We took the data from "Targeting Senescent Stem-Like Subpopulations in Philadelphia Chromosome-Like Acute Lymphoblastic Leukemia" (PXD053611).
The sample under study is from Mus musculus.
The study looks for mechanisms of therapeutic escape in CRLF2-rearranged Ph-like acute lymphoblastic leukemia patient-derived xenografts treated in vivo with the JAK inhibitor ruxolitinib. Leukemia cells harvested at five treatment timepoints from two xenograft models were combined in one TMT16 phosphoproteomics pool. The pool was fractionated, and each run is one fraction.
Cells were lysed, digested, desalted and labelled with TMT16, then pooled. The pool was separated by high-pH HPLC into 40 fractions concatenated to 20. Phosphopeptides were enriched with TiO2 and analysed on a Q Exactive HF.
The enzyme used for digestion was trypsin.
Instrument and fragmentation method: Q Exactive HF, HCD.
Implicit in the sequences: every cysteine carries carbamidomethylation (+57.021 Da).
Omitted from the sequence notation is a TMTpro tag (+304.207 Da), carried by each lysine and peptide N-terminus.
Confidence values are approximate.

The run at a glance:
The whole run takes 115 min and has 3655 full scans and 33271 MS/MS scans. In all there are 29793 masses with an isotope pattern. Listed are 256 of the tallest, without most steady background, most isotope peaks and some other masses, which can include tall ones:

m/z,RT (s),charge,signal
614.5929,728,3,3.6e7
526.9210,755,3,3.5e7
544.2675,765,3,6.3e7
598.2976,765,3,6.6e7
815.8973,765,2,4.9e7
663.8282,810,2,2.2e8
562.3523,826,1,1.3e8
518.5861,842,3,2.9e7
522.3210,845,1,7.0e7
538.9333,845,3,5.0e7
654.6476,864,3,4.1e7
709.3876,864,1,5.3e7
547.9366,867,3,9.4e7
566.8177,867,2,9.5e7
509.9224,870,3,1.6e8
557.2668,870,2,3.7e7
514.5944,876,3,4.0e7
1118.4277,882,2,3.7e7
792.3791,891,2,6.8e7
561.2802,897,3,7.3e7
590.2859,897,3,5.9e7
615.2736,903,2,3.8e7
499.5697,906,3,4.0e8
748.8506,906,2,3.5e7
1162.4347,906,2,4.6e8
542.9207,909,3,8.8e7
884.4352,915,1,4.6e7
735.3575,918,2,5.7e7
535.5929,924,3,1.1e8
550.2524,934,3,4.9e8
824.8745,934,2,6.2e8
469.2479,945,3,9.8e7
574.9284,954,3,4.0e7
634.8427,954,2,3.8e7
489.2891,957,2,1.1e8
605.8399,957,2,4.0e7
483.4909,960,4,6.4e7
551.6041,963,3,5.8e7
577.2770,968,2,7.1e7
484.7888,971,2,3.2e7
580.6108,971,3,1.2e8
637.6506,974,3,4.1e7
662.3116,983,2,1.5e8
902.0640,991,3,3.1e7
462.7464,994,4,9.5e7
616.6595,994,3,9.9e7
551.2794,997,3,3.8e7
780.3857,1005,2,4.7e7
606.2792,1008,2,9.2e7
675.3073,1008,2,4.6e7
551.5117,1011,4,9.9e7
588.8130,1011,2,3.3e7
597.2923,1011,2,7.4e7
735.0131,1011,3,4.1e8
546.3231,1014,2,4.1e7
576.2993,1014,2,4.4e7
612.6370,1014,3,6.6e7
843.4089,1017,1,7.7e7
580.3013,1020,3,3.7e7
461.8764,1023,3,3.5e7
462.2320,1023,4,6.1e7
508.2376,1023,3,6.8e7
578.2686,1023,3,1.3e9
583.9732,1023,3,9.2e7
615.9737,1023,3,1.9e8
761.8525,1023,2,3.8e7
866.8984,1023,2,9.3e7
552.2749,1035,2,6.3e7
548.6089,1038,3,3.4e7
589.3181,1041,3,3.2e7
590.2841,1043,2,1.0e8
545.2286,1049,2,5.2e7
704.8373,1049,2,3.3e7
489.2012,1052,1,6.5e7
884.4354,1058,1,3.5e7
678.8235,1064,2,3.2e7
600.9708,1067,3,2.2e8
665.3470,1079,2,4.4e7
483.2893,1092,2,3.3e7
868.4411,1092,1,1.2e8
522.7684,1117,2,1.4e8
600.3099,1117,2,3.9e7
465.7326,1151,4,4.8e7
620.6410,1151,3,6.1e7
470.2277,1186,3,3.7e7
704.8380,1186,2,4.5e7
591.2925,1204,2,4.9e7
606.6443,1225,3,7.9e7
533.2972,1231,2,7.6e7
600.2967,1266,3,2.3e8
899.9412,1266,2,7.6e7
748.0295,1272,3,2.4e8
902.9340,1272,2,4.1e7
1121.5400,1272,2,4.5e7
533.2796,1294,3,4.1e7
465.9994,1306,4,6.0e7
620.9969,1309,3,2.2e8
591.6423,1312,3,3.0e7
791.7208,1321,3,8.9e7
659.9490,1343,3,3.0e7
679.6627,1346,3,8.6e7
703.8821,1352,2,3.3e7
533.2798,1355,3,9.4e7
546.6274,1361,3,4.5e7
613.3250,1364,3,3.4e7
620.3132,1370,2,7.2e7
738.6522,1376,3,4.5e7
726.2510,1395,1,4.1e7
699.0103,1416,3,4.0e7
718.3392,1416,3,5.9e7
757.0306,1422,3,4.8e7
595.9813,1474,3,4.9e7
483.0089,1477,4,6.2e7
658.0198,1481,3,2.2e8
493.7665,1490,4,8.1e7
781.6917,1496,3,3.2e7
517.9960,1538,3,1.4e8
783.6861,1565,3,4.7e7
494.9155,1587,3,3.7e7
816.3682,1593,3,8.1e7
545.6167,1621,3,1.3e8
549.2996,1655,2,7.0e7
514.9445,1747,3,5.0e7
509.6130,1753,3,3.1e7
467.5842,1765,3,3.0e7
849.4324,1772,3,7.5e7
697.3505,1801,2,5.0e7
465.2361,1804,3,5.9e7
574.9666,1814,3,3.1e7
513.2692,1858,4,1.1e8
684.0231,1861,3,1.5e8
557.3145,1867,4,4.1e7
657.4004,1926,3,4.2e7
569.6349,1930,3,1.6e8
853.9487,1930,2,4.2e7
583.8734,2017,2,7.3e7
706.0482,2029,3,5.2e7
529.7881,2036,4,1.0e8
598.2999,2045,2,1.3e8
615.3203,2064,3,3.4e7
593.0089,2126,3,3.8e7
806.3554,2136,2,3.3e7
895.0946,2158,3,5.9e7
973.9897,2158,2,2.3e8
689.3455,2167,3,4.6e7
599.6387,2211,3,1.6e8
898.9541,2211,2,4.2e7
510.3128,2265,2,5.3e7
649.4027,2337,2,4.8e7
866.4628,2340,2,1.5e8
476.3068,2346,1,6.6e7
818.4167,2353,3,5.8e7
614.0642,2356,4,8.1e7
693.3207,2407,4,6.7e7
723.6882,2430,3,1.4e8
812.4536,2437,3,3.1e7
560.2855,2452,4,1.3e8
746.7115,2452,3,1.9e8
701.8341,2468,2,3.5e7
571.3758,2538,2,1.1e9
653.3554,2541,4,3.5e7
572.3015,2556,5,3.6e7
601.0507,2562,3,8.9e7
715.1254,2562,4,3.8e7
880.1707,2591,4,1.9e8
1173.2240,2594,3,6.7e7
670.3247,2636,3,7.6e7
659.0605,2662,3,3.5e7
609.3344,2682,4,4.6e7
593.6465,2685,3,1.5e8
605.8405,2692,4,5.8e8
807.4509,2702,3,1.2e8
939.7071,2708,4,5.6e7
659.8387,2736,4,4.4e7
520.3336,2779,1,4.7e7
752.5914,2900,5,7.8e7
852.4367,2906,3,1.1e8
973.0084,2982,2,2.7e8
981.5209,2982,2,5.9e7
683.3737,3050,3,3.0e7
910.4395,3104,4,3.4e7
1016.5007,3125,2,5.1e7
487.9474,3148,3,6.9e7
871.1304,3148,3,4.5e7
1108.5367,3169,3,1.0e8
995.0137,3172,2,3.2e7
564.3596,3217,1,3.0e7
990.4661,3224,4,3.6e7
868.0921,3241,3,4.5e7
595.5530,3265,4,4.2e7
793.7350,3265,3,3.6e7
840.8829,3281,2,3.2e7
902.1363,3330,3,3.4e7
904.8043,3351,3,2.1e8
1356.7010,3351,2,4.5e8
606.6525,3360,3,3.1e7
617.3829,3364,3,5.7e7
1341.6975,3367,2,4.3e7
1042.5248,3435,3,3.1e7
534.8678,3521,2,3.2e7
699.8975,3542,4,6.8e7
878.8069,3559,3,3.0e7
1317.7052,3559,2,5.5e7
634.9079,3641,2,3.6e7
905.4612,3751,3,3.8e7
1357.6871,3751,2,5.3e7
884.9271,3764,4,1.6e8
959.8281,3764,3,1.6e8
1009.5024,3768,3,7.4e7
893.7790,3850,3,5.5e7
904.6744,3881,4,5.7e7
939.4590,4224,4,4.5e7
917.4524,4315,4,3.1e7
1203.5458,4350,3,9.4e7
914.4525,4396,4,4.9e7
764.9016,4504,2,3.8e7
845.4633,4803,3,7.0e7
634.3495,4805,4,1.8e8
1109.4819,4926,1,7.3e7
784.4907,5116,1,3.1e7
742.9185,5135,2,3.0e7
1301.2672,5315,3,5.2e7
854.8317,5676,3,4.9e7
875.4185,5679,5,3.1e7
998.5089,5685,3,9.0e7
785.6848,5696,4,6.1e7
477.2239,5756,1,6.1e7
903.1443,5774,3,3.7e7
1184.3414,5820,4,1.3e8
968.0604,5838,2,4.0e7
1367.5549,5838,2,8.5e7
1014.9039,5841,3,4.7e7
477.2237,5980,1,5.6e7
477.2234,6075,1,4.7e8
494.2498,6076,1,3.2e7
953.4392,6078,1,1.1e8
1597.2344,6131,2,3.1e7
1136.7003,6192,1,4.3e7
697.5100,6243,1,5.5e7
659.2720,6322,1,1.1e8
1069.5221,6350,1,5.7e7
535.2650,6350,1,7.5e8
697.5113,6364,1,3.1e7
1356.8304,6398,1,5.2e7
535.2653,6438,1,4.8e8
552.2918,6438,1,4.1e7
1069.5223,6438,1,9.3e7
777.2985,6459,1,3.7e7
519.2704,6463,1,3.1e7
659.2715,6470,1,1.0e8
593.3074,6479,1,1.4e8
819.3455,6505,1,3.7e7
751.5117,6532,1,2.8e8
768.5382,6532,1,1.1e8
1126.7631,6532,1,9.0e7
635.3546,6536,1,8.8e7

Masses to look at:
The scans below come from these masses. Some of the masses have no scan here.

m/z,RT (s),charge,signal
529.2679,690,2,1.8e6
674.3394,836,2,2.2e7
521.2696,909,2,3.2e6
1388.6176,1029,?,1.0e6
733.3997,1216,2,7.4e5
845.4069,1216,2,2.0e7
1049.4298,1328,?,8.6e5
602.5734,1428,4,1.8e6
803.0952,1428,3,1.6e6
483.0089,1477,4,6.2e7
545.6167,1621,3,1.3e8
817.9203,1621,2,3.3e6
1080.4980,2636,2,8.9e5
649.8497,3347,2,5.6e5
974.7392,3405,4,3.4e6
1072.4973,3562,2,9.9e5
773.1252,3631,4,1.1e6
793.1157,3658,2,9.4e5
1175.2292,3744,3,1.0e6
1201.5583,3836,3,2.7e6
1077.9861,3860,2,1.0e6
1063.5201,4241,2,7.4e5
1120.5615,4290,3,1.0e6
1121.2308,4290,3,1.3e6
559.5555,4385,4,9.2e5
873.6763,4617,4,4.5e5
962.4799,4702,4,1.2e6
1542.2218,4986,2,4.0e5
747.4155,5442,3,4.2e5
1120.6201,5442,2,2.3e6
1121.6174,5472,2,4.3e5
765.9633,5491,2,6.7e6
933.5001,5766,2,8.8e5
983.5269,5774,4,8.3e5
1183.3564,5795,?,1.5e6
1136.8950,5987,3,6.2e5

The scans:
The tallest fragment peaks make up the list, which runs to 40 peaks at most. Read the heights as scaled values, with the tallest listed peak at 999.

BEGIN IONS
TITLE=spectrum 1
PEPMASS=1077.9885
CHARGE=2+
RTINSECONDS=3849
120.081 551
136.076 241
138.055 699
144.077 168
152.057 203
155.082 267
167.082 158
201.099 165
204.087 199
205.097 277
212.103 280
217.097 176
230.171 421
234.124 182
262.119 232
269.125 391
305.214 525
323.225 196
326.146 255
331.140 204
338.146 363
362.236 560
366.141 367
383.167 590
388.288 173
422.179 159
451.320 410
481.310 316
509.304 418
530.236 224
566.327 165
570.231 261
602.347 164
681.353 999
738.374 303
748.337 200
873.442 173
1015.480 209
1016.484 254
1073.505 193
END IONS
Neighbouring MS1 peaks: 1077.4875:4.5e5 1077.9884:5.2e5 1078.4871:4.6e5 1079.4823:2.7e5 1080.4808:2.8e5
Ion assignments:
- b_1 +G, 362.24
- b_2 +F, 509.30
- b_3 +G, 566.33
- b_4 +D, 681.35
- b_5 +G, 738.37
- b_7 +YN, 1015.48
- a_2, 481.31
- int(GGP), 212.10
- int(FGG), 262.12
- int(GGGP), 269.13
- int(PGGGN), 383.17
- int(PGGGNF), 530.24
- imm F, 120.08
- imm Y, 136.08
- whole tag, 305.21
- b_7 isotope, 1016.48
ID: GFGDGYNGYGGGPGGGNFGGS [50%]

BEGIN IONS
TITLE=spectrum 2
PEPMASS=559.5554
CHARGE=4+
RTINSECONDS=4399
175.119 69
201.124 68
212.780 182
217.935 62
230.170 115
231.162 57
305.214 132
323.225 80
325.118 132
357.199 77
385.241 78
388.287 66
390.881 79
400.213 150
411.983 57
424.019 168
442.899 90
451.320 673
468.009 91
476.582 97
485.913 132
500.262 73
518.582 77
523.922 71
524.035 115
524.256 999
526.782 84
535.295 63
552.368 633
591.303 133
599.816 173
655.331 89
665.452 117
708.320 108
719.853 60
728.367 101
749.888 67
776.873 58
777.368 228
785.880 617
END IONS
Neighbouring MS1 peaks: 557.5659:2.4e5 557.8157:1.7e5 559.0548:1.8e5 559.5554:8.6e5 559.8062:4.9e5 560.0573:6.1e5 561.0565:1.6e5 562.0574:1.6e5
Ion assignments:
- y_1 +K, 451.32
- y_2 +T, 552.37
- y_3 +L, 665.45
- b_1 2+ +R, 231.16
- b_6 2+, 535.30
- b_6 3+, 357.20
- b_7 2+ +E, 599.82
- b_7 3+, 400.21
- b_8 3+ +Q, 442.90
- b_9 2+ +E, 728.37
- b_9 3+, 485.91
- b_10 2+ +D, 785.88
- b_10 3+, 524.26
- b_6-NH3 2+, 526.78
- b_7-NH3 2+, 591.30
- b_8-NH3 2+, 655.33
- b_9-NH3 2+, 719.85
- b_10-H2O 2+, 776.87
- b_10-NH3 2+, 777.37
- whole tag, 305.21
ID: RGHREEEQEDLTK [99%]

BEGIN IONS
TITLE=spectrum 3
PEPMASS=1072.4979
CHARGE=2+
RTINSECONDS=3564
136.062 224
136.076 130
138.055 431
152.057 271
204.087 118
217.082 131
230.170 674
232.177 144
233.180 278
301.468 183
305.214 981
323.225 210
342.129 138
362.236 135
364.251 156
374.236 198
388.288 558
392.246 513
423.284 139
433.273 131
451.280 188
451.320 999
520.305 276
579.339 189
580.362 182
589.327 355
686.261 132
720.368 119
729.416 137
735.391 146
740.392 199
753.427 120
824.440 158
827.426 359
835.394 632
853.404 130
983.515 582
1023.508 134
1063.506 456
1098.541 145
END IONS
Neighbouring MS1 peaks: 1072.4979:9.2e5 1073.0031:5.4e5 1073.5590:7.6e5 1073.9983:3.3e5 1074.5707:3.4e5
Ion assignments:
- y_1 +K, 451.32
- y_2 +E, 580.36
- y_3 +C, 740.39
- y_4 +S, 827.43
- y_6 +GV, 983.52
- y_7 +D, 1098.54
- b_1 +S, 392.25
- b_2 +Q, 520.31
- b_3-H3PO4, 589.33
- b_4-H3PO4, 720.37
- b_5-H3PO4, 835.39
- a_1, 364.25
- p-H3PO4 2+, 1023.51
- whole tag, 305.21
ID: SQS[Phospho]MDIDGVSCEK [99%]

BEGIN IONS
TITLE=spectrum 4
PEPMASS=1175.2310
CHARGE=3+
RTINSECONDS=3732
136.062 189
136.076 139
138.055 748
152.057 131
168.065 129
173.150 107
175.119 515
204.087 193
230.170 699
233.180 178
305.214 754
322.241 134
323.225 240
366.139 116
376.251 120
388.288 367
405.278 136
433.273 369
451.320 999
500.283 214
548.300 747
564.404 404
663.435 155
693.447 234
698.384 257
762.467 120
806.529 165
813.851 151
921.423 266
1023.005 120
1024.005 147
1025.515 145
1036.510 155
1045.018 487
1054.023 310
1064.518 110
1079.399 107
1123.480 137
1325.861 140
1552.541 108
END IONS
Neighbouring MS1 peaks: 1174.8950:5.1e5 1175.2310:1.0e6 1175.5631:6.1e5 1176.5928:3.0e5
Ion assignments:
- y_1 +K, 451.32
- y_2 +L, 564.40
- y_3 +E, 693.45
- y_4 +I, 806.53
- y_6 +SK, 1325.86
- y_6 2+, 663.44
- b_1 +Q, 433.27
- b_2 +N[Deamidated], 548.30
- b_6, 921.42
- b_12-H3PO4 2+, 813.85
- a_1, 405.28
- int(SKIE), 762.47
- imm Y, 136.08
- whole tag, 305.21
ID: QN[Deamidated]GSNDS[Phospho]DRYSDNDEDSKIELK isolated at M+1 [90%]

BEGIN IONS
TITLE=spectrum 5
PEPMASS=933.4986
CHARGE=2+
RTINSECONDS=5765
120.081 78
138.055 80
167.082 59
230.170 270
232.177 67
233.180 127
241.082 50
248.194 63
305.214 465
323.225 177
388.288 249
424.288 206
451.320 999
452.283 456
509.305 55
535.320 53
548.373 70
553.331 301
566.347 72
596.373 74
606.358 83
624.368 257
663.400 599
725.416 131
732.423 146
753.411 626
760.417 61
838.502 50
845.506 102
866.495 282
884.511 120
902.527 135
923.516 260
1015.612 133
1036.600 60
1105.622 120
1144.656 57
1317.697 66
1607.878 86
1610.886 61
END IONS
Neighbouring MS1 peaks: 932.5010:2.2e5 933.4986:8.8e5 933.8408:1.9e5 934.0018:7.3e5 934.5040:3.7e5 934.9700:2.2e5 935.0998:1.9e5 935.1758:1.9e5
Ion assignments:
- y_1 +K, 451.32
- y_2 +D, 566.35
- y_3 +P, 663.40
- b_1 +F, 452.28
- b_2 +T, 553.33
- b_3 +A, 624.37
- b_4 +E, 753.41
- b_5 +L, 866.50
- b_6 +G, 923.52
- b_7 +L, 1036.60
- y_4-H3PO4, 732.42
- y_5-H3PO4, 845.51
- y_6-H3PO4, 902.53
- y_7-H3PO4, 1015.61
- y_8-H3PO4, 1144.66
- b_2-H2O, 535.32
- b_3-H2O, 606.36
- b_8-H3PO4, 1105.62
- b_10-H3PO4, 1317.70
- a_1, 424.29
- a_3, 596.37
- a_4, 725.42
- a_5, 838.50
- p-H3PO4 2+, 884.51
- imm F, 120.08
- whole tag, 305.21
ID: FTAELGLS[Phospho]PDK [99%]

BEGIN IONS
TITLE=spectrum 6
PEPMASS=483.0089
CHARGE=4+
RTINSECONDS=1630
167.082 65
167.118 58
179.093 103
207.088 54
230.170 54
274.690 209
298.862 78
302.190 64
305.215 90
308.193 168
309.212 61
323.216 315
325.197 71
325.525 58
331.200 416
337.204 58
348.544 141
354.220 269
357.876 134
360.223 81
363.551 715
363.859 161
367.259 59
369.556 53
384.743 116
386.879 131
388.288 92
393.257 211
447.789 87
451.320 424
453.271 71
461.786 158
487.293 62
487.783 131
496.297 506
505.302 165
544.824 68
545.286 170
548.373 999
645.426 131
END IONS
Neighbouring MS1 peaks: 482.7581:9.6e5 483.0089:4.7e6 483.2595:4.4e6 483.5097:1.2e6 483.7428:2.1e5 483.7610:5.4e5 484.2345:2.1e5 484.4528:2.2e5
Ion assignments:
- y_1 +K, 451.32
- y_2 +P, 548.37
- y_2 2+, 274.69
- y_3 +P, 645.43
- y_3 2+, 323.22
- b_2 2+ +RR, 309.21
- b_4-H3PO4 2+, 393.26
- b_5-H3PO4 2+, 461.79
- b_6-H3PO4 2+, 545.29
- whole tag, 305.22
ID: RRVS[Phospho]HS[Phospho]PPPK [99%]

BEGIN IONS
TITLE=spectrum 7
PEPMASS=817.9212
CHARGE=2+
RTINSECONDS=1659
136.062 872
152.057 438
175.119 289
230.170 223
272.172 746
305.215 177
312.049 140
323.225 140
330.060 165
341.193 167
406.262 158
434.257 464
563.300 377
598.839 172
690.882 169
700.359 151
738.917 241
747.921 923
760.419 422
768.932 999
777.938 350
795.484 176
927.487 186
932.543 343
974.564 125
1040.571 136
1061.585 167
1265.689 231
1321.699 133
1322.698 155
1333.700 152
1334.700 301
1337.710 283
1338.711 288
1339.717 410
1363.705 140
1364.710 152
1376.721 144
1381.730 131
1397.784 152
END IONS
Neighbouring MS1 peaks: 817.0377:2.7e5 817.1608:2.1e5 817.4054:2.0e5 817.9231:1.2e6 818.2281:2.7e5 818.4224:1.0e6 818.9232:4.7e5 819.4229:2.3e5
Ion assignments:
- y_1 +R, 175.12
- y_2 +P, 272.17
- b_1 +E, 434.26
- b_2 +E, 563.30
- b_3 +H, 700.36
- b_6 +GGL, 927.49
- b_7 +I, 1040.57
- b_8 2+ +R, 598.84
- y_3-H3PO4, 341.19
- y_9-H3PO4, 974.56
- b_9-H3PO4, 1265.69
- a_1, 406.26
- p-H3PO4 2+, 768.93
- whole tag, 305.22
ID: EEHGGLIRS[Phospho]PR [99%]

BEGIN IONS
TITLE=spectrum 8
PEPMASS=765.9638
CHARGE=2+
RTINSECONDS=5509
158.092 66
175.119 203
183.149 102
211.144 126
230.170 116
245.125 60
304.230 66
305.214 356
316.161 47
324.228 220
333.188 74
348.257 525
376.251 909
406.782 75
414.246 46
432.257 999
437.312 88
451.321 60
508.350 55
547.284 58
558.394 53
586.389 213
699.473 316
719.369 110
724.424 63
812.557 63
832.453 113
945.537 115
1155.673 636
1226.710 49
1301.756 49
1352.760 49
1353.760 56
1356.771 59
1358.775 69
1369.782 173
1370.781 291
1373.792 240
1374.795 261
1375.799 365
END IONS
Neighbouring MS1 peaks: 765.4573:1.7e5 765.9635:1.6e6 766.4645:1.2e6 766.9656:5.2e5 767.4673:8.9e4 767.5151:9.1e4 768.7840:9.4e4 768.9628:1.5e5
Ion assignments:
- y_1 +R, 175.12
- y_3 +AS, 333.19
- y_4 +V, 432.26
- y_5 +D, 547.28
- y_7 +AT, 719.37
- y_8 +I, 832.45
- y_9 +L, 945.54
- y_11 +PI, 1155.67
- b_1 +A, 376.25
- b_3 +PI, 586.39
- b_4 +L, 699.47
- b_5 +I, 812.56
- y_1-NH3, 158.09
- y_2-NH3, 245.13
- y_3-NH3, 316.16
- y_4-H2O, 414.25
- a_1, 348.26
- a_3, 558.39
- int(PI-CO), 183.15
- int(PI), 211.14
- int(PIL), 324.23
- int(PILI), 437.31
- int(PILIA), 508.35
- whole tag, 305.21
ID: APILIATDVASR [99%]

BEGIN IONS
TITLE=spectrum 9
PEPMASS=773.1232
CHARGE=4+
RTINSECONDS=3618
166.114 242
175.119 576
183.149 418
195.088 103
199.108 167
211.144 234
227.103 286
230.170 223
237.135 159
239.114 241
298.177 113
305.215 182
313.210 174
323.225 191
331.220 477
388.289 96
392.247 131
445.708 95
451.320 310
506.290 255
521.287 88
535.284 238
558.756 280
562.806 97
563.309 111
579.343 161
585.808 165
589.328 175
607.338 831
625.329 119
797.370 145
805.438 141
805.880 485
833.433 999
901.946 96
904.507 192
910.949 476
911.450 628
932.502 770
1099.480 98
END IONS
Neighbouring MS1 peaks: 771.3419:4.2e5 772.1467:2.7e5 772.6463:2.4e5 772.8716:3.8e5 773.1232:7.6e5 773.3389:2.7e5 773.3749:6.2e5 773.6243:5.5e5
Ion assignments:
- y_1 +R, 175.12
- y_2 +R, 331.22
- y_2 2+, 166.11
- y_7 2+, 445.71
- y_9 2+ +PE, 558.76
- b_1 +S, 392.25
- b_2 +N, 506.29
- b_3 +T, 607.34
- b_5 +PE, 833.43
- b_6 +V, 932.50
- b_7 2+ +H, 535.28
- b_8 2+ +T, 585.81
- y_2-H2O, 313.21
- y_9-NH3, 1099.48
- y_14-H3PO4 2+, 805.88
- y_16-H3PO4 2+, 910.95
- b_3-H2O, 589.33
- b_9-H2O 2+, 625.33
- a_3, 579.34
- a_5, 805.44
- a_6, 904.51
- int(PL-CO), 183.15
- int(TP), 199.11
- int(PL), 211.14
- int(PE), 227.10
- int(VH), 237.14
- int(HT), 239.11
- int(PIS), 298.18
- whole tag, 305.22
- y_16-H3PO4 2+ isotope, 911.45
ID: SNTPEVHTPLPISQS[Phospho]PENESNDRR isolated at M+1 [75%]; else SNTPEVHTPLPIS[Phospho]QSPENESNDRR isolated at M+1 [20%]
Too few site-determining ions to place the modification firmly.

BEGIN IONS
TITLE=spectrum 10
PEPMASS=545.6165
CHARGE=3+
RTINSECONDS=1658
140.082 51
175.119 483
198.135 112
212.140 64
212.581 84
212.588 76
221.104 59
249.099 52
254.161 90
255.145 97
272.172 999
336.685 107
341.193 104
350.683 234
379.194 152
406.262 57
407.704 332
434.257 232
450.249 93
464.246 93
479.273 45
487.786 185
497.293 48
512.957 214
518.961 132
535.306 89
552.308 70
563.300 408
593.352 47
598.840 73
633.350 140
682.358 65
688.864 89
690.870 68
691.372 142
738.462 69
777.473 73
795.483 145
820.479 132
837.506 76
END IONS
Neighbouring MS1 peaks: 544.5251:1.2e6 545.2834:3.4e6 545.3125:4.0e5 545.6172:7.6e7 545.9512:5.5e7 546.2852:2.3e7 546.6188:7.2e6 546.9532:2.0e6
The same neutral mass as scan 7, in a different charge state and at about the same time. Shared peaks include that scan's b_1, b_2, b_8 2+, y_1 and y_2.
Ion assignments:
- y_1 +R, 175.12
- y_2 +P, 272.17
- b_1 +E, 434.26
- b_2 +E, 563.30
- b_3 2+ +H, 350.68
- b_4 2+ +G, 379.19
- b_5 2+ +G, 407.70
- b_6 2+ +L, 464.25
- b_8 2+ +IR, 598.84
- y_2-H2O, 254.16
- y_2-NH3, 255.15
- y_3-H3PO4, 341.19
- y_4-H3PO4, 497.29
- y_8-H3PO4, 837.51
- y_9-H3PO4 2+, 487.79
- y_10-H3PO4 2+, 552.31
- b_9-H3PO4 2+, 633.35
- a_1, 406.26
- a_2, 535.31
- p-H3PO4 3+, 512.96
ID: EEHGGLIRS[Phospho]PR [99%]

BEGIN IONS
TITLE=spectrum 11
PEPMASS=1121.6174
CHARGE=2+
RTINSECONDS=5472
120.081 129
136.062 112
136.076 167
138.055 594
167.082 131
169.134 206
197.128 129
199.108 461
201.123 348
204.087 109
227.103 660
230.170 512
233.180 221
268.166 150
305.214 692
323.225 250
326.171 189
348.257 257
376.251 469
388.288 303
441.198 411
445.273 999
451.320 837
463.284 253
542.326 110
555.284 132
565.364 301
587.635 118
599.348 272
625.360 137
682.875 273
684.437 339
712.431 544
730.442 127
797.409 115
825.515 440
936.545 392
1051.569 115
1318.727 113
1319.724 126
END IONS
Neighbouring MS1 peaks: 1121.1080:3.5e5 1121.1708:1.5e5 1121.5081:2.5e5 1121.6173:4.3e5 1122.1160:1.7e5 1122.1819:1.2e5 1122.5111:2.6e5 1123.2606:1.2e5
Ion assignments:
- y_1 +K, 451.32
- y_2 +N, 565.36
- y_6, 936.55
- b_1 +A, 376.25
- b_2-H3PO4, 445.27
- b_3-H3PO4, 542.33
- b_4-H3PO4, 599.35
- b_5-H3PO4, 712.43
- b_6-H3PO4, 825.52
- a_1, 348.26
- int(PGL), 268.17
- whole tag, 305.21
ID: AS[Phospho]PGLLPVANGNSLNK isolated at M+2 [65%]

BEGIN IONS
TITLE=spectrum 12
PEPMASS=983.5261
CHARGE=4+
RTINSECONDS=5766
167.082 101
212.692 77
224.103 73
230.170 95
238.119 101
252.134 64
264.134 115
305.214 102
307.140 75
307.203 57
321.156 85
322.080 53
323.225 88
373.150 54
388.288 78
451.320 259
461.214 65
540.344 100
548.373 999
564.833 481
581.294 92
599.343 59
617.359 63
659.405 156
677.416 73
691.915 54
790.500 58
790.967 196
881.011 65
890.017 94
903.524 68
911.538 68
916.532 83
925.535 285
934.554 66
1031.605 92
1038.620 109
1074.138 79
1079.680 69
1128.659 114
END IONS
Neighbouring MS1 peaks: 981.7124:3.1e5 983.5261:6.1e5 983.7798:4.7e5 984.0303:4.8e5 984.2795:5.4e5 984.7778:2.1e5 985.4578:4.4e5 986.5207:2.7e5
Ion assignments:
- y_1 +K, 451.32
- y_2 +P, 548.37
- y_3 +E, 677.42
- y_4 +L, 790.50
- y_6 +GS, 934.55
- y_7 +P, 1031.61
- y_8 +P, 1128.66
- y_8 2+, 564.83
- b_4, 1079.68
- b_4 2+, 540.34
- b_7 2+ +TTT, 691.92
- b_9 2+ +PT, 790.97
- b_11 2+ +PT, 890.02
- b_12 2+ +A, 925.54
- b_12 3+, 617.36
- b_14 2+ +IL, 1038.62
- b_15 2+ +A, 1074.14
- y_3-H2O, 659.41
- y_9-H3PO4 2+, 599.34
- b_11-H2O 2+, 881.01
- int(PPG), 252.13
- int(PGS[Phospho]), 322.08
- int(PPGSLE), 581.29
- whole tag, 305.21
ID: RKADTTTPTPTAILAPGS[Phospho]PAS[Phospho]PPGSLEPK [99%]

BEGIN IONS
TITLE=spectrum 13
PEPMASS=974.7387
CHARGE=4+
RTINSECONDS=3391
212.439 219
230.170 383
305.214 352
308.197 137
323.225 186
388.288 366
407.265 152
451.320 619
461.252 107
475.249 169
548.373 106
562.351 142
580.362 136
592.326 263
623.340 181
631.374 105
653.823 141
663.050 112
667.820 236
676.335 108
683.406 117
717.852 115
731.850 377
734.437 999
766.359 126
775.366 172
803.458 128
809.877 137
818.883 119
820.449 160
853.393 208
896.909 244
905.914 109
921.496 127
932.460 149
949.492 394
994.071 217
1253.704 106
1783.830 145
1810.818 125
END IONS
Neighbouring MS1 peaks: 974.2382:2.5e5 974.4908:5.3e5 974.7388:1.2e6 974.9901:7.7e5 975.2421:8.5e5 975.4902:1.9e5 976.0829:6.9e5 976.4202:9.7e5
Ion assignments:
- y_1 +K, 451.32
- y_2 +E, 580.36
- y_4 +PG, 734.44
- b_4, 820.45
- b_5 +E, 949.49
- b_5 2+, 475.25
- b_8 2+ +PCQ, 667.82
- b_9 2+ +Q, 731.85
- b_10 2+ +S, 775.37
- b_11 2+ +S, 818.88
- b_13 +SS, 1810.82
- b_13 2+, 905.91
- y_2-H2O, 562.35
- y_5-H3PO4, 803.46
- y_13-H3PO4 2+, 994.07
- b_5-NH3, 932.46
- b_10-H2O 2+, 766.36
- b_11-H2O 2+, 809.88
- b_12-H2O 2+, 853.39
- b_13-H2O 2+, 896.91
- a_5, 921.50
- int(PPL), 308.20
- int(PPLV), 407.27
- int(PPLVTD), 623.34
- whole tag, 305.21
ID: TREEEPCQQSSSSPPLVTDKES[Phospho]PGEK isolated at M+1 [90%]

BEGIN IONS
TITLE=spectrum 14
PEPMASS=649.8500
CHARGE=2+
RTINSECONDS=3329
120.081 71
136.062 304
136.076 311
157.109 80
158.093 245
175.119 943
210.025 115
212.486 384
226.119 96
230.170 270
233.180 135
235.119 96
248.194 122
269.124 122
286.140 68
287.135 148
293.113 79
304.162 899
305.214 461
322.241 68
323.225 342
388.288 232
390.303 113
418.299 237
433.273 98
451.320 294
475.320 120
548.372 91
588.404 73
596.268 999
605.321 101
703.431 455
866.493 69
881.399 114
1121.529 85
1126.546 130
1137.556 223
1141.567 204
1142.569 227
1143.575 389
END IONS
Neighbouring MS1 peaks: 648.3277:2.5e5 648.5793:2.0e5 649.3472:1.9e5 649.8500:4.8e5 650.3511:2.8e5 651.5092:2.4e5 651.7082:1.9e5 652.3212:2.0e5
Ion assignments:
- y_1 +R, 175.12
- y_2 +E, 304.16
- y_4 +YE, 596.27
- y_7 +GLD, 881.40
- b_1 +L, 418.30
- b_2 +G, 475.32
- b_3 +L, 588.40
- b_4 +D, 703.43
- b_5 +Y, 866.49
- y_1-H2O, 157.11
- y_1-NH3, 158.09
- y_2-NH3, 287.14
- a_1, 390.30
- int(GLD), 286.14
- int(YE), 293.11
- imm Y, 136.08
- whole tag, 305.21
ID: LGLDYEER [99%]

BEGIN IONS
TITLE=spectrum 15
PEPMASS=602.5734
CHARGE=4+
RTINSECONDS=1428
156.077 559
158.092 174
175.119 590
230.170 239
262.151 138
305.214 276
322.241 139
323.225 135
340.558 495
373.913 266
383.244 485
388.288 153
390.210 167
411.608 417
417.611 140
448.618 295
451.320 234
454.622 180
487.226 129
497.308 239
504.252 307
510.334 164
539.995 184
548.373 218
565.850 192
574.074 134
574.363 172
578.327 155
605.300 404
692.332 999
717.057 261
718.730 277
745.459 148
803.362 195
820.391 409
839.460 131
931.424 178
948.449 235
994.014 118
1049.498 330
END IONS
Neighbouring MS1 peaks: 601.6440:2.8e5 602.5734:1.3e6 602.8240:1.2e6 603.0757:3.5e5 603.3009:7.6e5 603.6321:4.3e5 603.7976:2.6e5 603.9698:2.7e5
Ion assignments:
- y_1 +R, 175.12
- y_2 +S, 262.15
- y_3 +Q, 390.21
- y_4 +N, 504.25
- y_5 +T, 605.30
- y_6 +S, 692.33
- y_7 +Q, 820.39
- y_8 +Q, 948.45
- y_9 +T, 1049.50
- y_1-NH3, 158.09
- y_4-NH3, 487.23
- y_7-NH3, 803.36
- y_8-NH3, 931.42
- b_4-H3PO4 2+, 510.33
- b_5-H3PO4 2+, 574.36
- b_8-H3PO4 2+, 745.46
- whole tag, 305.21
ID: RKGS[Phospho]QITQQSTNQSR [99%]

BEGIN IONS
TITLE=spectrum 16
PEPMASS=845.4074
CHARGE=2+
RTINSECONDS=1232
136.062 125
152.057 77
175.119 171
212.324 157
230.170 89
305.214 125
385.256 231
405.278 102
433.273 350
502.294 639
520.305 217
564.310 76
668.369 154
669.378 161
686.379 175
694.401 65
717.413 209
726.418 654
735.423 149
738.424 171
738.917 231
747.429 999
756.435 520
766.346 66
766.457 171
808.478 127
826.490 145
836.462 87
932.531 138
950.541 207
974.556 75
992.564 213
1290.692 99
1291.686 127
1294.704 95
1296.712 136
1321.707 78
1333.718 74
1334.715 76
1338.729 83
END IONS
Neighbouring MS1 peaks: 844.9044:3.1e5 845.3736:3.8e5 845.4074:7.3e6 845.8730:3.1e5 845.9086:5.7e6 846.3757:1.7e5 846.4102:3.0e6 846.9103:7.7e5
Ion assignments:
- y_1 +R, 175.12
- y_3 +PI, 385.26
- y_7, 826.49
- b_1 +Q, 433.27
- y_7-H2O, 808.48
- y_9-H3PO4, 992.56
- b_2-H3PO4, 502.29
- b_4-H3PO4, 766.35
- a_1, 405.28
- whole tag, 305.21
ID: QS[Phospho]PS[Phospho]PSTRPIR [35%]; else QSPS[Phospho]PS[Phospho]TRPIR [25%]; else QS[Phospho]PSPS[Phospho]TRPIR [20%]; else QSPS[Phospho]PST[Phospho]RPIR [10%]
Too few site-determining ions to place the modification firmly.

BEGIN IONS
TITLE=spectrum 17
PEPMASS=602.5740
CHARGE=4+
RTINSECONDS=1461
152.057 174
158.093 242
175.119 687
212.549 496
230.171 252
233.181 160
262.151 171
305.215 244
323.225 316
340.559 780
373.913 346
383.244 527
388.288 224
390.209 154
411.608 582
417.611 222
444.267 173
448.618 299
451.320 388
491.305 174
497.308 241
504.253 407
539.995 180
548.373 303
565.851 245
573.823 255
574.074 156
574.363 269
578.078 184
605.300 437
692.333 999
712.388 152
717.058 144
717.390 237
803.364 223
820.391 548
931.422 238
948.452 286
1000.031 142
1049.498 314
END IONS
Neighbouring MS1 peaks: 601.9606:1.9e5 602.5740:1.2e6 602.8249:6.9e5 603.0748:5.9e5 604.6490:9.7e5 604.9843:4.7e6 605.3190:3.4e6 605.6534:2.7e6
Same precursor as scan 15. Recurring here: scan 15's y_2, y_3, y_4, y_5, y_6, y_7, y_8 and y_9.
Ion assignments:
- y_1 +R, 175.12
- y_2 +S, 262.15
- y_3 +Q, 390.21
- y_4 +N, 504.25
- y_5 +T, 605.30
- y_6 +S, 692.33
- y_7 +Q, 820.39
- y_8 +Q, 948.45
- y_9 +T, 1049.50
- y_1-NH3, 158.09
- y_7-NH3, 803.36
- y_8-NH3, 931.42
- b_5-H3PO4 2+, 574.36
- p-H3PO4 4+, 578.08
- whole tag, 305.22
ID: RKGS[Phospho]QITQQSTNQSR [99%]

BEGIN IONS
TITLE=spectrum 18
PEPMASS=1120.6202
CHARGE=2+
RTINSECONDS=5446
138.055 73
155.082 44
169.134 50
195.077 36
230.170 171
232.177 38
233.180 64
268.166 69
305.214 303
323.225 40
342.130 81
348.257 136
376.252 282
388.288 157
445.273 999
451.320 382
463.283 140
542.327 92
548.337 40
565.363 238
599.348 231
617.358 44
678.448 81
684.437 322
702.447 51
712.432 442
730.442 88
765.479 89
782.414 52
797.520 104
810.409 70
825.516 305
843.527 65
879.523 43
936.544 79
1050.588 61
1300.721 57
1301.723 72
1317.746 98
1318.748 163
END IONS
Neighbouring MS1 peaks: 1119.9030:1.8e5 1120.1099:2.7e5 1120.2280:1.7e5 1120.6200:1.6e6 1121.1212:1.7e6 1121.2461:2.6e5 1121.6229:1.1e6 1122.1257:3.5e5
Ion assignments:
- y_1 +K, 451.32
- y_2 +N, 565.36
- y_3 +L, 678.45
- y_4 +S, 765.48
- y_5 +N, 879.52
- y_6 +G, 936.54
- y_7 +N, 1050.59
- y_10 +PVA, 1317.75
- b_1 +A, 376.25
- b_5, 810.41
- y_2-NH3, 548.34
- y_10-NH3, 1300.72
- b_2-H3PO4, 445.27
- b_3-H3PO4, 542.33
- b_4-H3PO4, 599.35
- b_5-H3PO4, 712.43
- b_6-H3PO4, 825.52
- a_1, 348.26
- a_5, 782.41
- int(PG), 155.08
- int(PGL), 268.17
- whole tag, 305.21
- y_10-NH3 isotope, 1301.72
ID: AS[Phospho]PGLLPVANGNSLNK [99%]

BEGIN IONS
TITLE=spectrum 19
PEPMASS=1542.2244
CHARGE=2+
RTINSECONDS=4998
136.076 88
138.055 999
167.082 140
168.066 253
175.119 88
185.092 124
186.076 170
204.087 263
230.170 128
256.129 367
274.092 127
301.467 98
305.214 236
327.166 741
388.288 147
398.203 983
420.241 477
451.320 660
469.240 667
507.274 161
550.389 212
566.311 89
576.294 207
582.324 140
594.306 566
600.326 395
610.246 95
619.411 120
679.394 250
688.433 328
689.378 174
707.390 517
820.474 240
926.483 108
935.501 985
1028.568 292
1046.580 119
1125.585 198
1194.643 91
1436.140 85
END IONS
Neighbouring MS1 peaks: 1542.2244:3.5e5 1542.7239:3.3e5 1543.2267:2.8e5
Ion assignments:
- y_1 +K, 451.32
- y_2 +V, 550.39
- b_1 +D, 420.24
- b_2 +S, 507.27
- b_3 +S, 594.31
- b_4 +I, 707.39
- b_5 +I, 820.47
- b_6 +D, 935.50
- y_3-H3PO4, 619.41
- y_7-H3PO4, 1046.58
- b_3-H2O, 576.29
- b_4-H2O, 689.38
- a_3, 566.31
- a_4, 679.39
- int(PGT), 256.13
- whole tag, 305.21
ID: DSSIIDPGTEQDLPS[Phospho]PENSS[Phospho]VK [60%]; else DSSIIDPGT[Phospho]EQDLPSPENSS[Phospho]VK [20%]; else DSSIIDPGTEQDLPS[Phospho]PENS[Phospho]SVK [5%]
Too few site-determining ions to place the modification firmly.

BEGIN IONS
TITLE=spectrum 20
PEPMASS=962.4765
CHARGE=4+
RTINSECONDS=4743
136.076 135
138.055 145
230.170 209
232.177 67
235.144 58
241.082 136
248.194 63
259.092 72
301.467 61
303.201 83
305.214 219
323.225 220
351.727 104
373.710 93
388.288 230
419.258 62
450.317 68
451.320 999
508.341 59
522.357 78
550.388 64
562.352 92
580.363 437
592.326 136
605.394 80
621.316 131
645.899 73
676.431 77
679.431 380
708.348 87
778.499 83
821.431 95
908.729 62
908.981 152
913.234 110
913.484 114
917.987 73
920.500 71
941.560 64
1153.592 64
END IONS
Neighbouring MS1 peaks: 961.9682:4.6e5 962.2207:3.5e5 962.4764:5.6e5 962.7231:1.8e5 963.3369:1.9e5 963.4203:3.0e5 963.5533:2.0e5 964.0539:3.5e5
Ion assignments: nothing assigned
ID: no reliable match

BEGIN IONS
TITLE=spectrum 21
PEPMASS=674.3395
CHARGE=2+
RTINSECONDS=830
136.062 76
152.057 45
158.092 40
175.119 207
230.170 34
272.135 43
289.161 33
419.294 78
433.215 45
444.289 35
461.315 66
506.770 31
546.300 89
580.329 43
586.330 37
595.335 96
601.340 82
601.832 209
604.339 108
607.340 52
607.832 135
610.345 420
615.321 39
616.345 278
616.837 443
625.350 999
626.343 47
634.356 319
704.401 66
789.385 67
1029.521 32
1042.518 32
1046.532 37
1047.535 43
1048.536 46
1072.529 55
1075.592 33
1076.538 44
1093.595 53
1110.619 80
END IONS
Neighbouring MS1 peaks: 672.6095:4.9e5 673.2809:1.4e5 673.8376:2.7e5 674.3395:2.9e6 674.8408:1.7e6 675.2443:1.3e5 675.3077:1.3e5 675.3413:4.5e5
Ion assignments:
- y_1 +R, 175.12
- y_2 +N, 289.16
- y_4 +GS, 433.22
- y_5 +L, 546.30
- b_1 +R, 461.32
- y_1-NH3, 158.09
- y_2-NH3, 272.14
- y_6-H3PO4, 615.32
- y_8-H3PO4, 789.39
- b_4-H3PO4, 704.40
- p-H3PO4 2+, 625.35
ID: RSSS[Phospho]LGSNR [85%]; else RSS[Phospho]SLGSNR [5%]; else RS[Phospho]SSLGSNR [5%]
Too few site-determining ions to place the modification firmly.

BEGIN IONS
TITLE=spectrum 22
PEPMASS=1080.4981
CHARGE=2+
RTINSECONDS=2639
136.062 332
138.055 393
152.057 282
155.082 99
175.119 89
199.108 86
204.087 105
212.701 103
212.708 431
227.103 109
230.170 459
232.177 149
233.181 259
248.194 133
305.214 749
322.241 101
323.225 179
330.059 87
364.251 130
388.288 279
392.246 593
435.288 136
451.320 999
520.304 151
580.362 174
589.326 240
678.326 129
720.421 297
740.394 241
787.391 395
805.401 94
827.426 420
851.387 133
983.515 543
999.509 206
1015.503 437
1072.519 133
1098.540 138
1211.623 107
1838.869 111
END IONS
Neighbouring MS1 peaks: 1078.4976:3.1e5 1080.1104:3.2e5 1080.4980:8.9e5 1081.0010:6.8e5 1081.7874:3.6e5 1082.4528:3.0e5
Compared with scan 3, the neutral mass is about 16.00 Da heavier. Recurring here: scan 3's b_1, b_2, y_1, y_2, y_3, y_4, y_6 and y_7.
Ion assignments:
- y_1 +K, 451.32
- y_2 +E, 580.36
- y_3 +C, 740.39
- y_4 +S, 827.43
- y_6 +GV, 983.52
- y_7 +D, 1098.54
- y_8 +I, 1211.62
- b_1 +S, 392.25
- b_2 +Q, 520.30
- b_3-H3PO4, 589.33
- b_5-H3PO4, 851.39
- a_1, 364.25
- whole tag, 305.21
ID: SQS[Phospho]M[Oxidation]DIDGVSCEK [99%]

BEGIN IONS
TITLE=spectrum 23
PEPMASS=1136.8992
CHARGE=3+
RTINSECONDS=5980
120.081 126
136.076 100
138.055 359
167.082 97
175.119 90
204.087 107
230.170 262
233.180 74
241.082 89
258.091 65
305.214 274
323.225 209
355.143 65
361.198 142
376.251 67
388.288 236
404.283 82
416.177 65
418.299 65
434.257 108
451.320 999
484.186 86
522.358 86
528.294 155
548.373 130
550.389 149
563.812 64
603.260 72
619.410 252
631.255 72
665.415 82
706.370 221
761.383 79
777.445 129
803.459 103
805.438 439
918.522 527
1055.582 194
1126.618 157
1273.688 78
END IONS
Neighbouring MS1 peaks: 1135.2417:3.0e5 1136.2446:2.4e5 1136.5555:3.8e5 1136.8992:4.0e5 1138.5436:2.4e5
Ion assignments:
- y_1 +K, 451.32
- y_2 +A, 522.36
- y_3 +P, 619.41
- b_1 +E, 434.26
- b_4 +NTG, 706.37
- b_5 +V, 805.44
- b_6 +L, 918.52
- b_7 +H, 1055.58
- b_7 2+, 528.29
- b_8 +A, 1126.62
- b_8 2+, 563.81
- b_9 +F, 1273.69
- y_5-H3PO4, 803.46
- a_5, 777.45
- int(PC), 258.09
- int(PPC), 355.14
- int(PPCE), 484.19
- int(PPCEF), 631.26
- imm F, 120.08
- whole tag, 305.21
ID: ENTGVLHAFPPCEFSQQFLDS[Phospho]PAK isolated at M+1 [90%]

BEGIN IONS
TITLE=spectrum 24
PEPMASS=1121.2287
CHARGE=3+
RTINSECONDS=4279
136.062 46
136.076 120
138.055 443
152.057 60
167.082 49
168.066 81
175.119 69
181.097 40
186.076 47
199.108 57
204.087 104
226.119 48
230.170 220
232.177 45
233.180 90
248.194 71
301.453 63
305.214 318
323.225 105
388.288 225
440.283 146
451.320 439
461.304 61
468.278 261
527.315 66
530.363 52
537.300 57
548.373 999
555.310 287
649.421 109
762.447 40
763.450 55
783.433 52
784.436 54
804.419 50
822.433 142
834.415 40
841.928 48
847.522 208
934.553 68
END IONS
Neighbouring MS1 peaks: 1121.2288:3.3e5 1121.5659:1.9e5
Ion assignments:
- y_1 +K, 451.32
- y_2 +P, 548.37
- y_3 +T, 649.42
- y_5 +PT, 847.52
- y_6 +S, 934.55
- b_1 +Y, 468.28
- b_2 +S, 555.31
- y_2-H2O, 530.36
- b_2-H2O, 537.30
- b_5-H3PO4, 822.43
- a_1, 440.28
- a_2, 527.32
- int(PT-H2O), 181.10
- int(PT), 199.11
- imm Y, 136.08
- whole tag, 305.21
ID: YSPTS[Phospho]PKYS[Phospho]PTSPTYSPTTPK isolated at M+2 [20%]; else YSPTS[Phospho]PKYSPTS[Phospho]PTYSPTTPK isolated at M+2 [15%]; else YSPTSPKYS[Phospho]PTS[Phospho]PTYSPTTPK isolated at M+2 [10%]
Too few site-determining ions to place the modification firmly.

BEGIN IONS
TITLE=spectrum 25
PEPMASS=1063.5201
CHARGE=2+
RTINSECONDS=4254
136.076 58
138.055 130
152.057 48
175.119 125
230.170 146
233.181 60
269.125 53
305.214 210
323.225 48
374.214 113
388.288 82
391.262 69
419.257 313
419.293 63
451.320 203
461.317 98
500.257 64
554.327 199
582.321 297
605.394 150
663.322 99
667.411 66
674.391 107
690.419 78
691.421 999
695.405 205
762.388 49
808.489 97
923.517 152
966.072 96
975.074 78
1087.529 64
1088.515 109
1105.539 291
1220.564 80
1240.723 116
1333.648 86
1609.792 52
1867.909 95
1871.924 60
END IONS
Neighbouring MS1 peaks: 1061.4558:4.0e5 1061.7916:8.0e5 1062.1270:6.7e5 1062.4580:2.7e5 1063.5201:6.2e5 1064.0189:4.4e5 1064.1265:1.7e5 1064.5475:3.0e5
Ion assignments:
- y_1 +R, 175.12
- y_3 +AQ, 374.21
- b_1 +N, 419.26
- b_2 +Y, 582.32
- b_3 +I, 695.41
- b_4 +L, 808.49
- b_5 +D, 923.52
- y_5-H3PO4, 500.26
- y_6-H3PO4, 663.32
- y_7-H3PO4, 762.39
- y_10-H3PO4, 1105.54
- y_11-H3PO4, 1220.56
- y_12-H3PO4, 1333.65
- y_14-H3PO4, 1609.79
- a_1, 391.26
- a_2, 554.33
- a_3, 667.41
- imm Y, 136.08
- whole tag, 305.21
ID: NYILDQTNVYGS[Phospho]AQR [99%]

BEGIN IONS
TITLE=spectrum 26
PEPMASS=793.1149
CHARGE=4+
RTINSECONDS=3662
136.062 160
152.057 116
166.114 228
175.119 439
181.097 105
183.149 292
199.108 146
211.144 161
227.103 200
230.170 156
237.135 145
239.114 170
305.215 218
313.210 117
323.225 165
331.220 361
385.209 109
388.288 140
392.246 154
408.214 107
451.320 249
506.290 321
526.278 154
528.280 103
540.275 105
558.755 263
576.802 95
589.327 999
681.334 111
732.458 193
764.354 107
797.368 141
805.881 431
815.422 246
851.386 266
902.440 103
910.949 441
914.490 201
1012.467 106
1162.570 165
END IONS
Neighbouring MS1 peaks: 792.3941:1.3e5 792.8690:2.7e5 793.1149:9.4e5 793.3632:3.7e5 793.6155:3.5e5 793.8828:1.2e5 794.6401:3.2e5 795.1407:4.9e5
Ion assignments:
- y_1 +R, 175.12
- y_2 +R, 331.22
- y_2 2+, 166.11
- y_9 2+, 558.76
- b_1 +S, 392.25
- b_2 +N, 506.29
- b_6, 1012.47
- y_2-H2O, 313.21
- y_14-H3PO4 2+, 805.88
- y_16-H3PO4 2+, 910.95
- b_3-H3PO4, 589.33
- b_5-H3PO4, 815.42
- b_6-H3PO4, 914.49
- b_7-H3PO4 2+, 526.28
- b_8-H3PO4 2+, 576.80
- int(TP-H2O), 181.10
- int(PL-CO), 183.15
- int(TP), 199.11
- int(PL), 211.14
- int(PE), 227.10
- int(VH), 237.14
- int(HT), 239.11
- whole tag, 305.22
ID: SNT[Phospho]PEVHTPLPISQS[Phospho]PENESNDRR isolated at M+1 [70%]; else SNT[Phospho]PEVHTPLPIS[Phospho]QSPENESNDRR isolated at M+1 [15%]
Too few site-determining ions to place the modification firmly.

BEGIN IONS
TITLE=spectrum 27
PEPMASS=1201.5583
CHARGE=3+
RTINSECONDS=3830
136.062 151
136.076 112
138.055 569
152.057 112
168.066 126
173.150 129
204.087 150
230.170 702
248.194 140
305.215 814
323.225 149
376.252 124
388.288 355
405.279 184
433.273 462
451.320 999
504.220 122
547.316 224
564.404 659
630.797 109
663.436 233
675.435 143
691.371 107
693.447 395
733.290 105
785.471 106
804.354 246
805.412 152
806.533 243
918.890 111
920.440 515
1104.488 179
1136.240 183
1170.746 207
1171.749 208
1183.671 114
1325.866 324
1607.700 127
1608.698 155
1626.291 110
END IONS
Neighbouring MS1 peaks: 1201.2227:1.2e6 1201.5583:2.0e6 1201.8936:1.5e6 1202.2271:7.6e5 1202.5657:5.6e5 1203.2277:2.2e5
Ion assignments:
- y_1 +K, 451.32
- y_2 +L, 564.40
- y_3 +E, 693.45
- y_4 +I, 806.53
- y_6 +SK, 1325.87
- y_6 2+, 663.44
- y_8 2+ +ED, 785.47
- b_1 +Q, 433.27
- b_2 +N, 547.32
- b_4 +GS, 691.37
- b_5 +N, 805.41
- b_6 +D, 920.44
- y_3-H2O, 675.44
- b_8-H3PO4, 1104.49
- b_9-H3PO4 2+, 630.80
- a_1, 405.28
- imm Y, 136.08
- whole tag, 305.22
ID: QNGSNDS[Phospho]DRYS[Phospho]DNDEDSKIELK isolated at M+1 [65%]; else QNGSNDS[Phospho]DRY[Phospho]SDNDEDSKIELK isolated at M+1 [30%]; else QNGSNDSDRY[Phospho]S[Phospho]DNDEDSKIELK isolated at M+1 [5%]
Too few site-determining ions to place the modification firmly.

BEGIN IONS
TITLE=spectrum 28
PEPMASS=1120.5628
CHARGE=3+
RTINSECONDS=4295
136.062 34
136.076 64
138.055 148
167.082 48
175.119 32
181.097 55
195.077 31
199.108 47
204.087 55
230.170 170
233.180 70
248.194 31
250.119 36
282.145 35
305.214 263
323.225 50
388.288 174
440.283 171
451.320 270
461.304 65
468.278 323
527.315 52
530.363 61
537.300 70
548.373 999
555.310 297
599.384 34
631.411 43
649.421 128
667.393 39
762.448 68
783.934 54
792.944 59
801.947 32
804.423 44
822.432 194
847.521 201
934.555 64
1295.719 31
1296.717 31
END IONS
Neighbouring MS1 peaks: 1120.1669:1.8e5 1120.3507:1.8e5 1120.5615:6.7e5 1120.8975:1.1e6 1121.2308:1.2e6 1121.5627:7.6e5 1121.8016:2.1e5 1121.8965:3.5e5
Ion assignments:
- y_1 +K, 451.32
- y_2 +P, 548.37
- y_3 +T, 649.42
- y_5 +PT, 847.52
- y_6 +S, 934.56
- y_9 +PTY, 1295.72
- b_1 +Y, 468.28
- b_2 +S, 555.31
- y_2-H2O, 530.36
- y_3-H2O, 631.41
- b_2-H2O, 537.30
- b_5-H3PO4, 822.43
- a_1, 440.28
- a_2, 527.32
- int(PT-H2O), 181.10
- int(PT), 199.11
- imm Y, 136.08
- whole tag, 305.21
- y_9 isotope, 1296.72
ID: YSPTS[Phospho]PKYS[Phospho]PTSPTYSPTTPK [20%]; else YSPTS[Phospho]PKYSPTS[Phospho]PTYSPTTPK [20%]; else YSPTSPKYS[Phospho]PTS[Phospho]PTYSPTTPK [15%]
Too few site-determining ions to place the modification firmly.

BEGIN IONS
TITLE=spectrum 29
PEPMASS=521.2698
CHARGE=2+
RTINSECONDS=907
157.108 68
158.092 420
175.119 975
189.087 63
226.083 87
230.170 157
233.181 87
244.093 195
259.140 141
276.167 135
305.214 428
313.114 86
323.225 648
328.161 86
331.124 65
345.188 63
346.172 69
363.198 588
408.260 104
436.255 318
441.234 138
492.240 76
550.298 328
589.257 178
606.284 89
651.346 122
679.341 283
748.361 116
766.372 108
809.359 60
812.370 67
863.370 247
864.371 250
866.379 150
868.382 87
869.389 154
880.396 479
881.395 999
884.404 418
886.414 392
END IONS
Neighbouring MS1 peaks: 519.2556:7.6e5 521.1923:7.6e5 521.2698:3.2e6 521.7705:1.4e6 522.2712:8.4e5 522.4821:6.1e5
Ion assignments:
- y_1 +R, 175.12
- y_2 +T, 276.17
- y_4 +TD, 492.24
- y_6 +GG, 606.28
- b_1 +M, 436.26
- b_3 +GG, 550.30
- b_4 +T, 651.35
- b_5 +D, 766.37
- y_1-H2O, 157.11
- y_1-NH3, 158.09
- y_2-NH3, 259.14
- y_6-NH3, 589.26
- b_5-H2O, 748.36
- a_1, 408.26
- int(GGTD), 331.12
- whole tag, 305.21
ID: MGGTDTR [98%]

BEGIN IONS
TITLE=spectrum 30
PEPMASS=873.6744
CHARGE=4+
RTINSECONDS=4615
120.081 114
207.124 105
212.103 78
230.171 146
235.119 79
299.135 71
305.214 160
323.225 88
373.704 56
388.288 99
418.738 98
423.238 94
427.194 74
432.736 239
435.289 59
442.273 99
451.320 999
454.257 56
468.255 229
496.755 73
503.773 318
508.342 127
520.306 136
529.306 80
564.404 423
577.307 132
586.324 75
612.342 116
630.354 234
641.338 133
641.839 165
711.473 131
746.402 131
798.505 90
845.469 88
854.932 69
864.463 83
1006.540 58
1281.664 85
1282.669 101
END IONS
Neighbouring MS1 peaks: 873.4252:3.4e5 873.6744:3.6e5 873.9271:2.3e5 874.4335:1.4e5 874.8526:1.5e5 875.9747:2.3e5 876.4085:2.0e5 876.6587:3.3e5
Ion assignments:
- y_1 +K, 451.32
- y_2 +I, 564.40
- y_3 +F, 711.47
- y_4 +S, 798.51
- b_1 +H, 442.27
- b_2 +S, 529.31
- b_3 +T, 630.35
- b_5 +PH, 864.46
- b_5 2+, 432.74
- b_6 2+ +A, 468.26
- b_7 +A, 1006.54
- b_7 2+, 503.77
- b_8 2+ +F, 577.31
- b_9 +Q, 1281.66
- b_9 2+, 641.34
- b_3-H2O, 612.34
- int(PH-CO), 207.12
- int(PN), 212.10
- int(PH), 235.12
- int(PNS), 299.14
- int(QPNS), 427.19
- imm F, 120.08
- whole tag, 305.21
- b_9 2+ isotope, 641.84
- b_9 isotope, 1282.67
ID: HSTPHAAFQPNSQIGEEM[Oxidation]S[Phospho]QNSFIK isolated at M+2 [30%]; else HSTPHAAFQPNS[Phospho]QIGEEM[Oxidation]SQNSFIK isolated at M+2 [25%]; else HSTPHAAFQPN[Deamidated]SQIGEEM[Oxidation]S[Phospho]QNSFIK isolated at M+1 [20%]; else HSTPHAAFQPNSQ[Deamidated]IGEEM[Oxidation]S[Phospho]QNSFIK isolated at M+1 [10%]

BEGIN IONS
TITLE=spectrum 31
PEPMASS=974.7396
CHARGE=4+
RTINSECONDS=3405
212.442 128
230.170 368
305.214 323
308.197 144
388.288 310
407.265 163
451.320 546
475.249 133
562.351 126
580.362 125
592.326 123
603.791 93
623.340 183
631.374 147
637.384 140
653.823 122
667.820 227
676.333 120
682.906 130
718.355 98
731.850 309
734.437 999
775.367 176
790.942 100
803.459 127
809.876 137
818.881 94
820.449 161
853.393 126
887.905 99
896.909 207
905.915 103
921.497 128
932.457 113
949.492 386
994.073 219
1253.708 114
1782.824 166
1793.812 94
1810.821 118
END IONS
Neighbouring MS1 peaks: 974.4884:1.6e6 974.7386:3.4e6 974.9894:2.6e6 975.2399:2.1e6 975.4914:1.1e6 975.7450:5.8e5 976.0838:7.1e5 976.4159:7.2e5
Ion assignments:
- y_1 +K, 451.32
- y_2 +E, 580.36
- y_3 +G, 637.38
- y_4 +P, 734.44
- b_4, 820.45
- b_5 +E, 949.49
- b_5 2+, 475.25
- b_7 2+ +PC, 603.79
- b_8 2+ +Q, 667.82
- b_9 2+ +Q, 731.85
- b_10 2+ +S, 775.37
- b_11 2+ +S, 818.88
- b_13 +SS, 1810.82
- b_13 2+, 905.92
- y_2-H2O, 562.35
- y_5-H3PO4, 803.46
- y_7-H3PO4 2+, 682.91
- y_9-H3PO4 2+, 790.94
- y_13-H3PO4 2+, 994.07
- b_5-NH3, 932.46
- b_11-H2O 2+, 809.88
- b_12-H2O 2+, 853.39
- b_13-H2O 2+, 896.91
- a_5, 921.50
- a_13, 1782.82
- int(PPL), 308.20
- int(PPLV), 407.27
- int(PPLVTD), 623.34
- whole tag, 305.21
ID: TREEEPCQQSSSSPPLVTDKES[Phospho]PGEK isolated at M+1 [99%]

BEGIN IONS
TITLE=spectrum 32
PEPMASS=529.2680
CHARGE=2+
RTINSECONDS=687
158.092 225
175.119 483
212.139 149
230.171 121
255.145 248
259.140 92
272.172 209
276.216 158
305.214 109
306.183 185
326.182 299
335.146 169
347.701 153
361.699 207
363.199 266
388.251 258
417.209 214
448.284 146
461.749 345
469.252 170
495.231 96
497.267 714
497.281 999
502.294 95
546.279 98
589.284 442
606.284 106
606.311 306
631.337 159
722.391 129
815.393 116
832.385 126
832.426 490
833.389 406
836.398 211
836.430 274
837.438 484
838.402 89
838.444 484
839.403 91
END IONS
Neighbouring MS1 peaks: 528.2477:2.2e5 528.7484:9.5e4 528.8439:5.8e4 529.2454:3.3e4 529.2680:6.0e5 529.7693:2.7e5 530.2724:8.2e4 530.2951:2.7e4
Ion assignments:
- y_1 +R, 175.12
- y_6, 606.28
- y_1-NH3, 158.09
- y_2-NH3, 259.14
- b_3-CH4SO, 502.29
- p-CH4SO 2+, 497.27
- whole tag, 305.21
ID: M[Oxidation]GGTDTR [90%]

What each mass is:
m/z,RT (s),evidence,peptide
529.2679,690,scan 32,M[Oxidation]GGTDTR
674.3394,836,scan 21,RSSS[Phospho]LGSNR (site uncertain)
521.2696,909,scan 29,MGGTDTR
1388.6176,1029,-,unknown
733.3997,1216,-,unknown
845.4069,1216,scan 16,QS[Phospho]PS[Phospho]PSTRPIR (site uncertain)
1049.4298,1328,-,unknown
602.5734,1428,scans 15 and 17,RKGS[Phospho]QITQQSTNQSR
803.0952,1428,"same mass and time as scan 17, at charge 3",RKGS[Phospho]QITQQSTNQSR
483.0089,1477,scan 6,RRVS[Phospho]HS[Phospho]PPPK
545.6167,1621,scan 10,EEHGGLIRS[Phospho]PR
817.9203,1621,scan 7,EEHGGLIRS[Phospho]PR
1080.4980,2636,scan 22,SQS[Phospho]M[Oxidation]DIDGVSCEK
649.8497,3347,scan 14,LGLDYEER
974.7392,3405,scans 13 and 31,TREEEPCQQSSSSPPLVTDKES[Phospho]PGEK isolated at M+1
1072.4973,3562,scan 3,SQS[Phospho]MDIDGVSCEK
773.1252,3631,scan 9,SNTPEVHTPLPISQS[Phospho]PENESNDRR isolated at M+1 (site uncertain)
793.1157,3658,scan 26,SNT[Phospho]PEVHTPLPISQS[Phospho]PENESNDRR isolated at M+1 (site uncertain)
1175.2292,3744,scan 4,QN[Deamidated]GSNDS[Phospho]DRYSDNDEDSKIELK isolated at M+1
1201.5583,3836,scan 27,QNGSNDS[Phospho]DRYS[Phospho]DNDEDSKIELK isolated at M+1 (site uncertain)
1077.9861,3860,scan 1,GFGDGYNGYGGGPGGGNFGGS (uncertain)
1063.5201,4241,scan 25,NYILDQTNVYGS[Phospho]AQR
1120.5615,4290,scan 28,YSPTS[Phospho]PKYS[Phospho]PTSPTYSPTTPK (only a guess)
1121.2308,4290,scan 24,YSPTS[Phospho]PKYS[Phospho]PTSPTYSPTTPK isolated at M+2 (only a guess)
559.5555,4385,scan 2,RGHREEEQEDLTK
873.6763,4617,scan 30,HSTPHAAFQPNSQIGEEM[Oxidation]S[Phospho]QNSFIK isolated at M+2 (modification uncertain)
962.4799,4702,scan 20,unknown
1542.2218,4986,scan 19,DSSIIDPGTEQDLPS[Phospho]PENSS[Phospho]VK (site uncertain)
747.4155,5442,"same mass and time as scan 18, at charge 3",AS[Phospho]PGLLPVANGNSLNK
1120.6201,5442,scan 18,AS[Phospho]PGLLPVANGNSLNK
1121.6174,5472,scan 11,AS[Phospho]PGLLPVANGNSLNK isolated at M+2 (uncertain)
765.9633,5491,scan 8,APILIATDVASR
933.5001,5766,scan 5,FTAELGLS[Phospho]PDK
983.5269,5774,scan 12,RKADTTTPTPTAILAPGS[Phospho]PAS[Phospho]PPGSLEPK
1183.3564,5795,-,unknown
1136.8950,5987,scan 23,ENTGVLHAFPPCEFSQQFLDS[Phospho]PAK isolated at M+1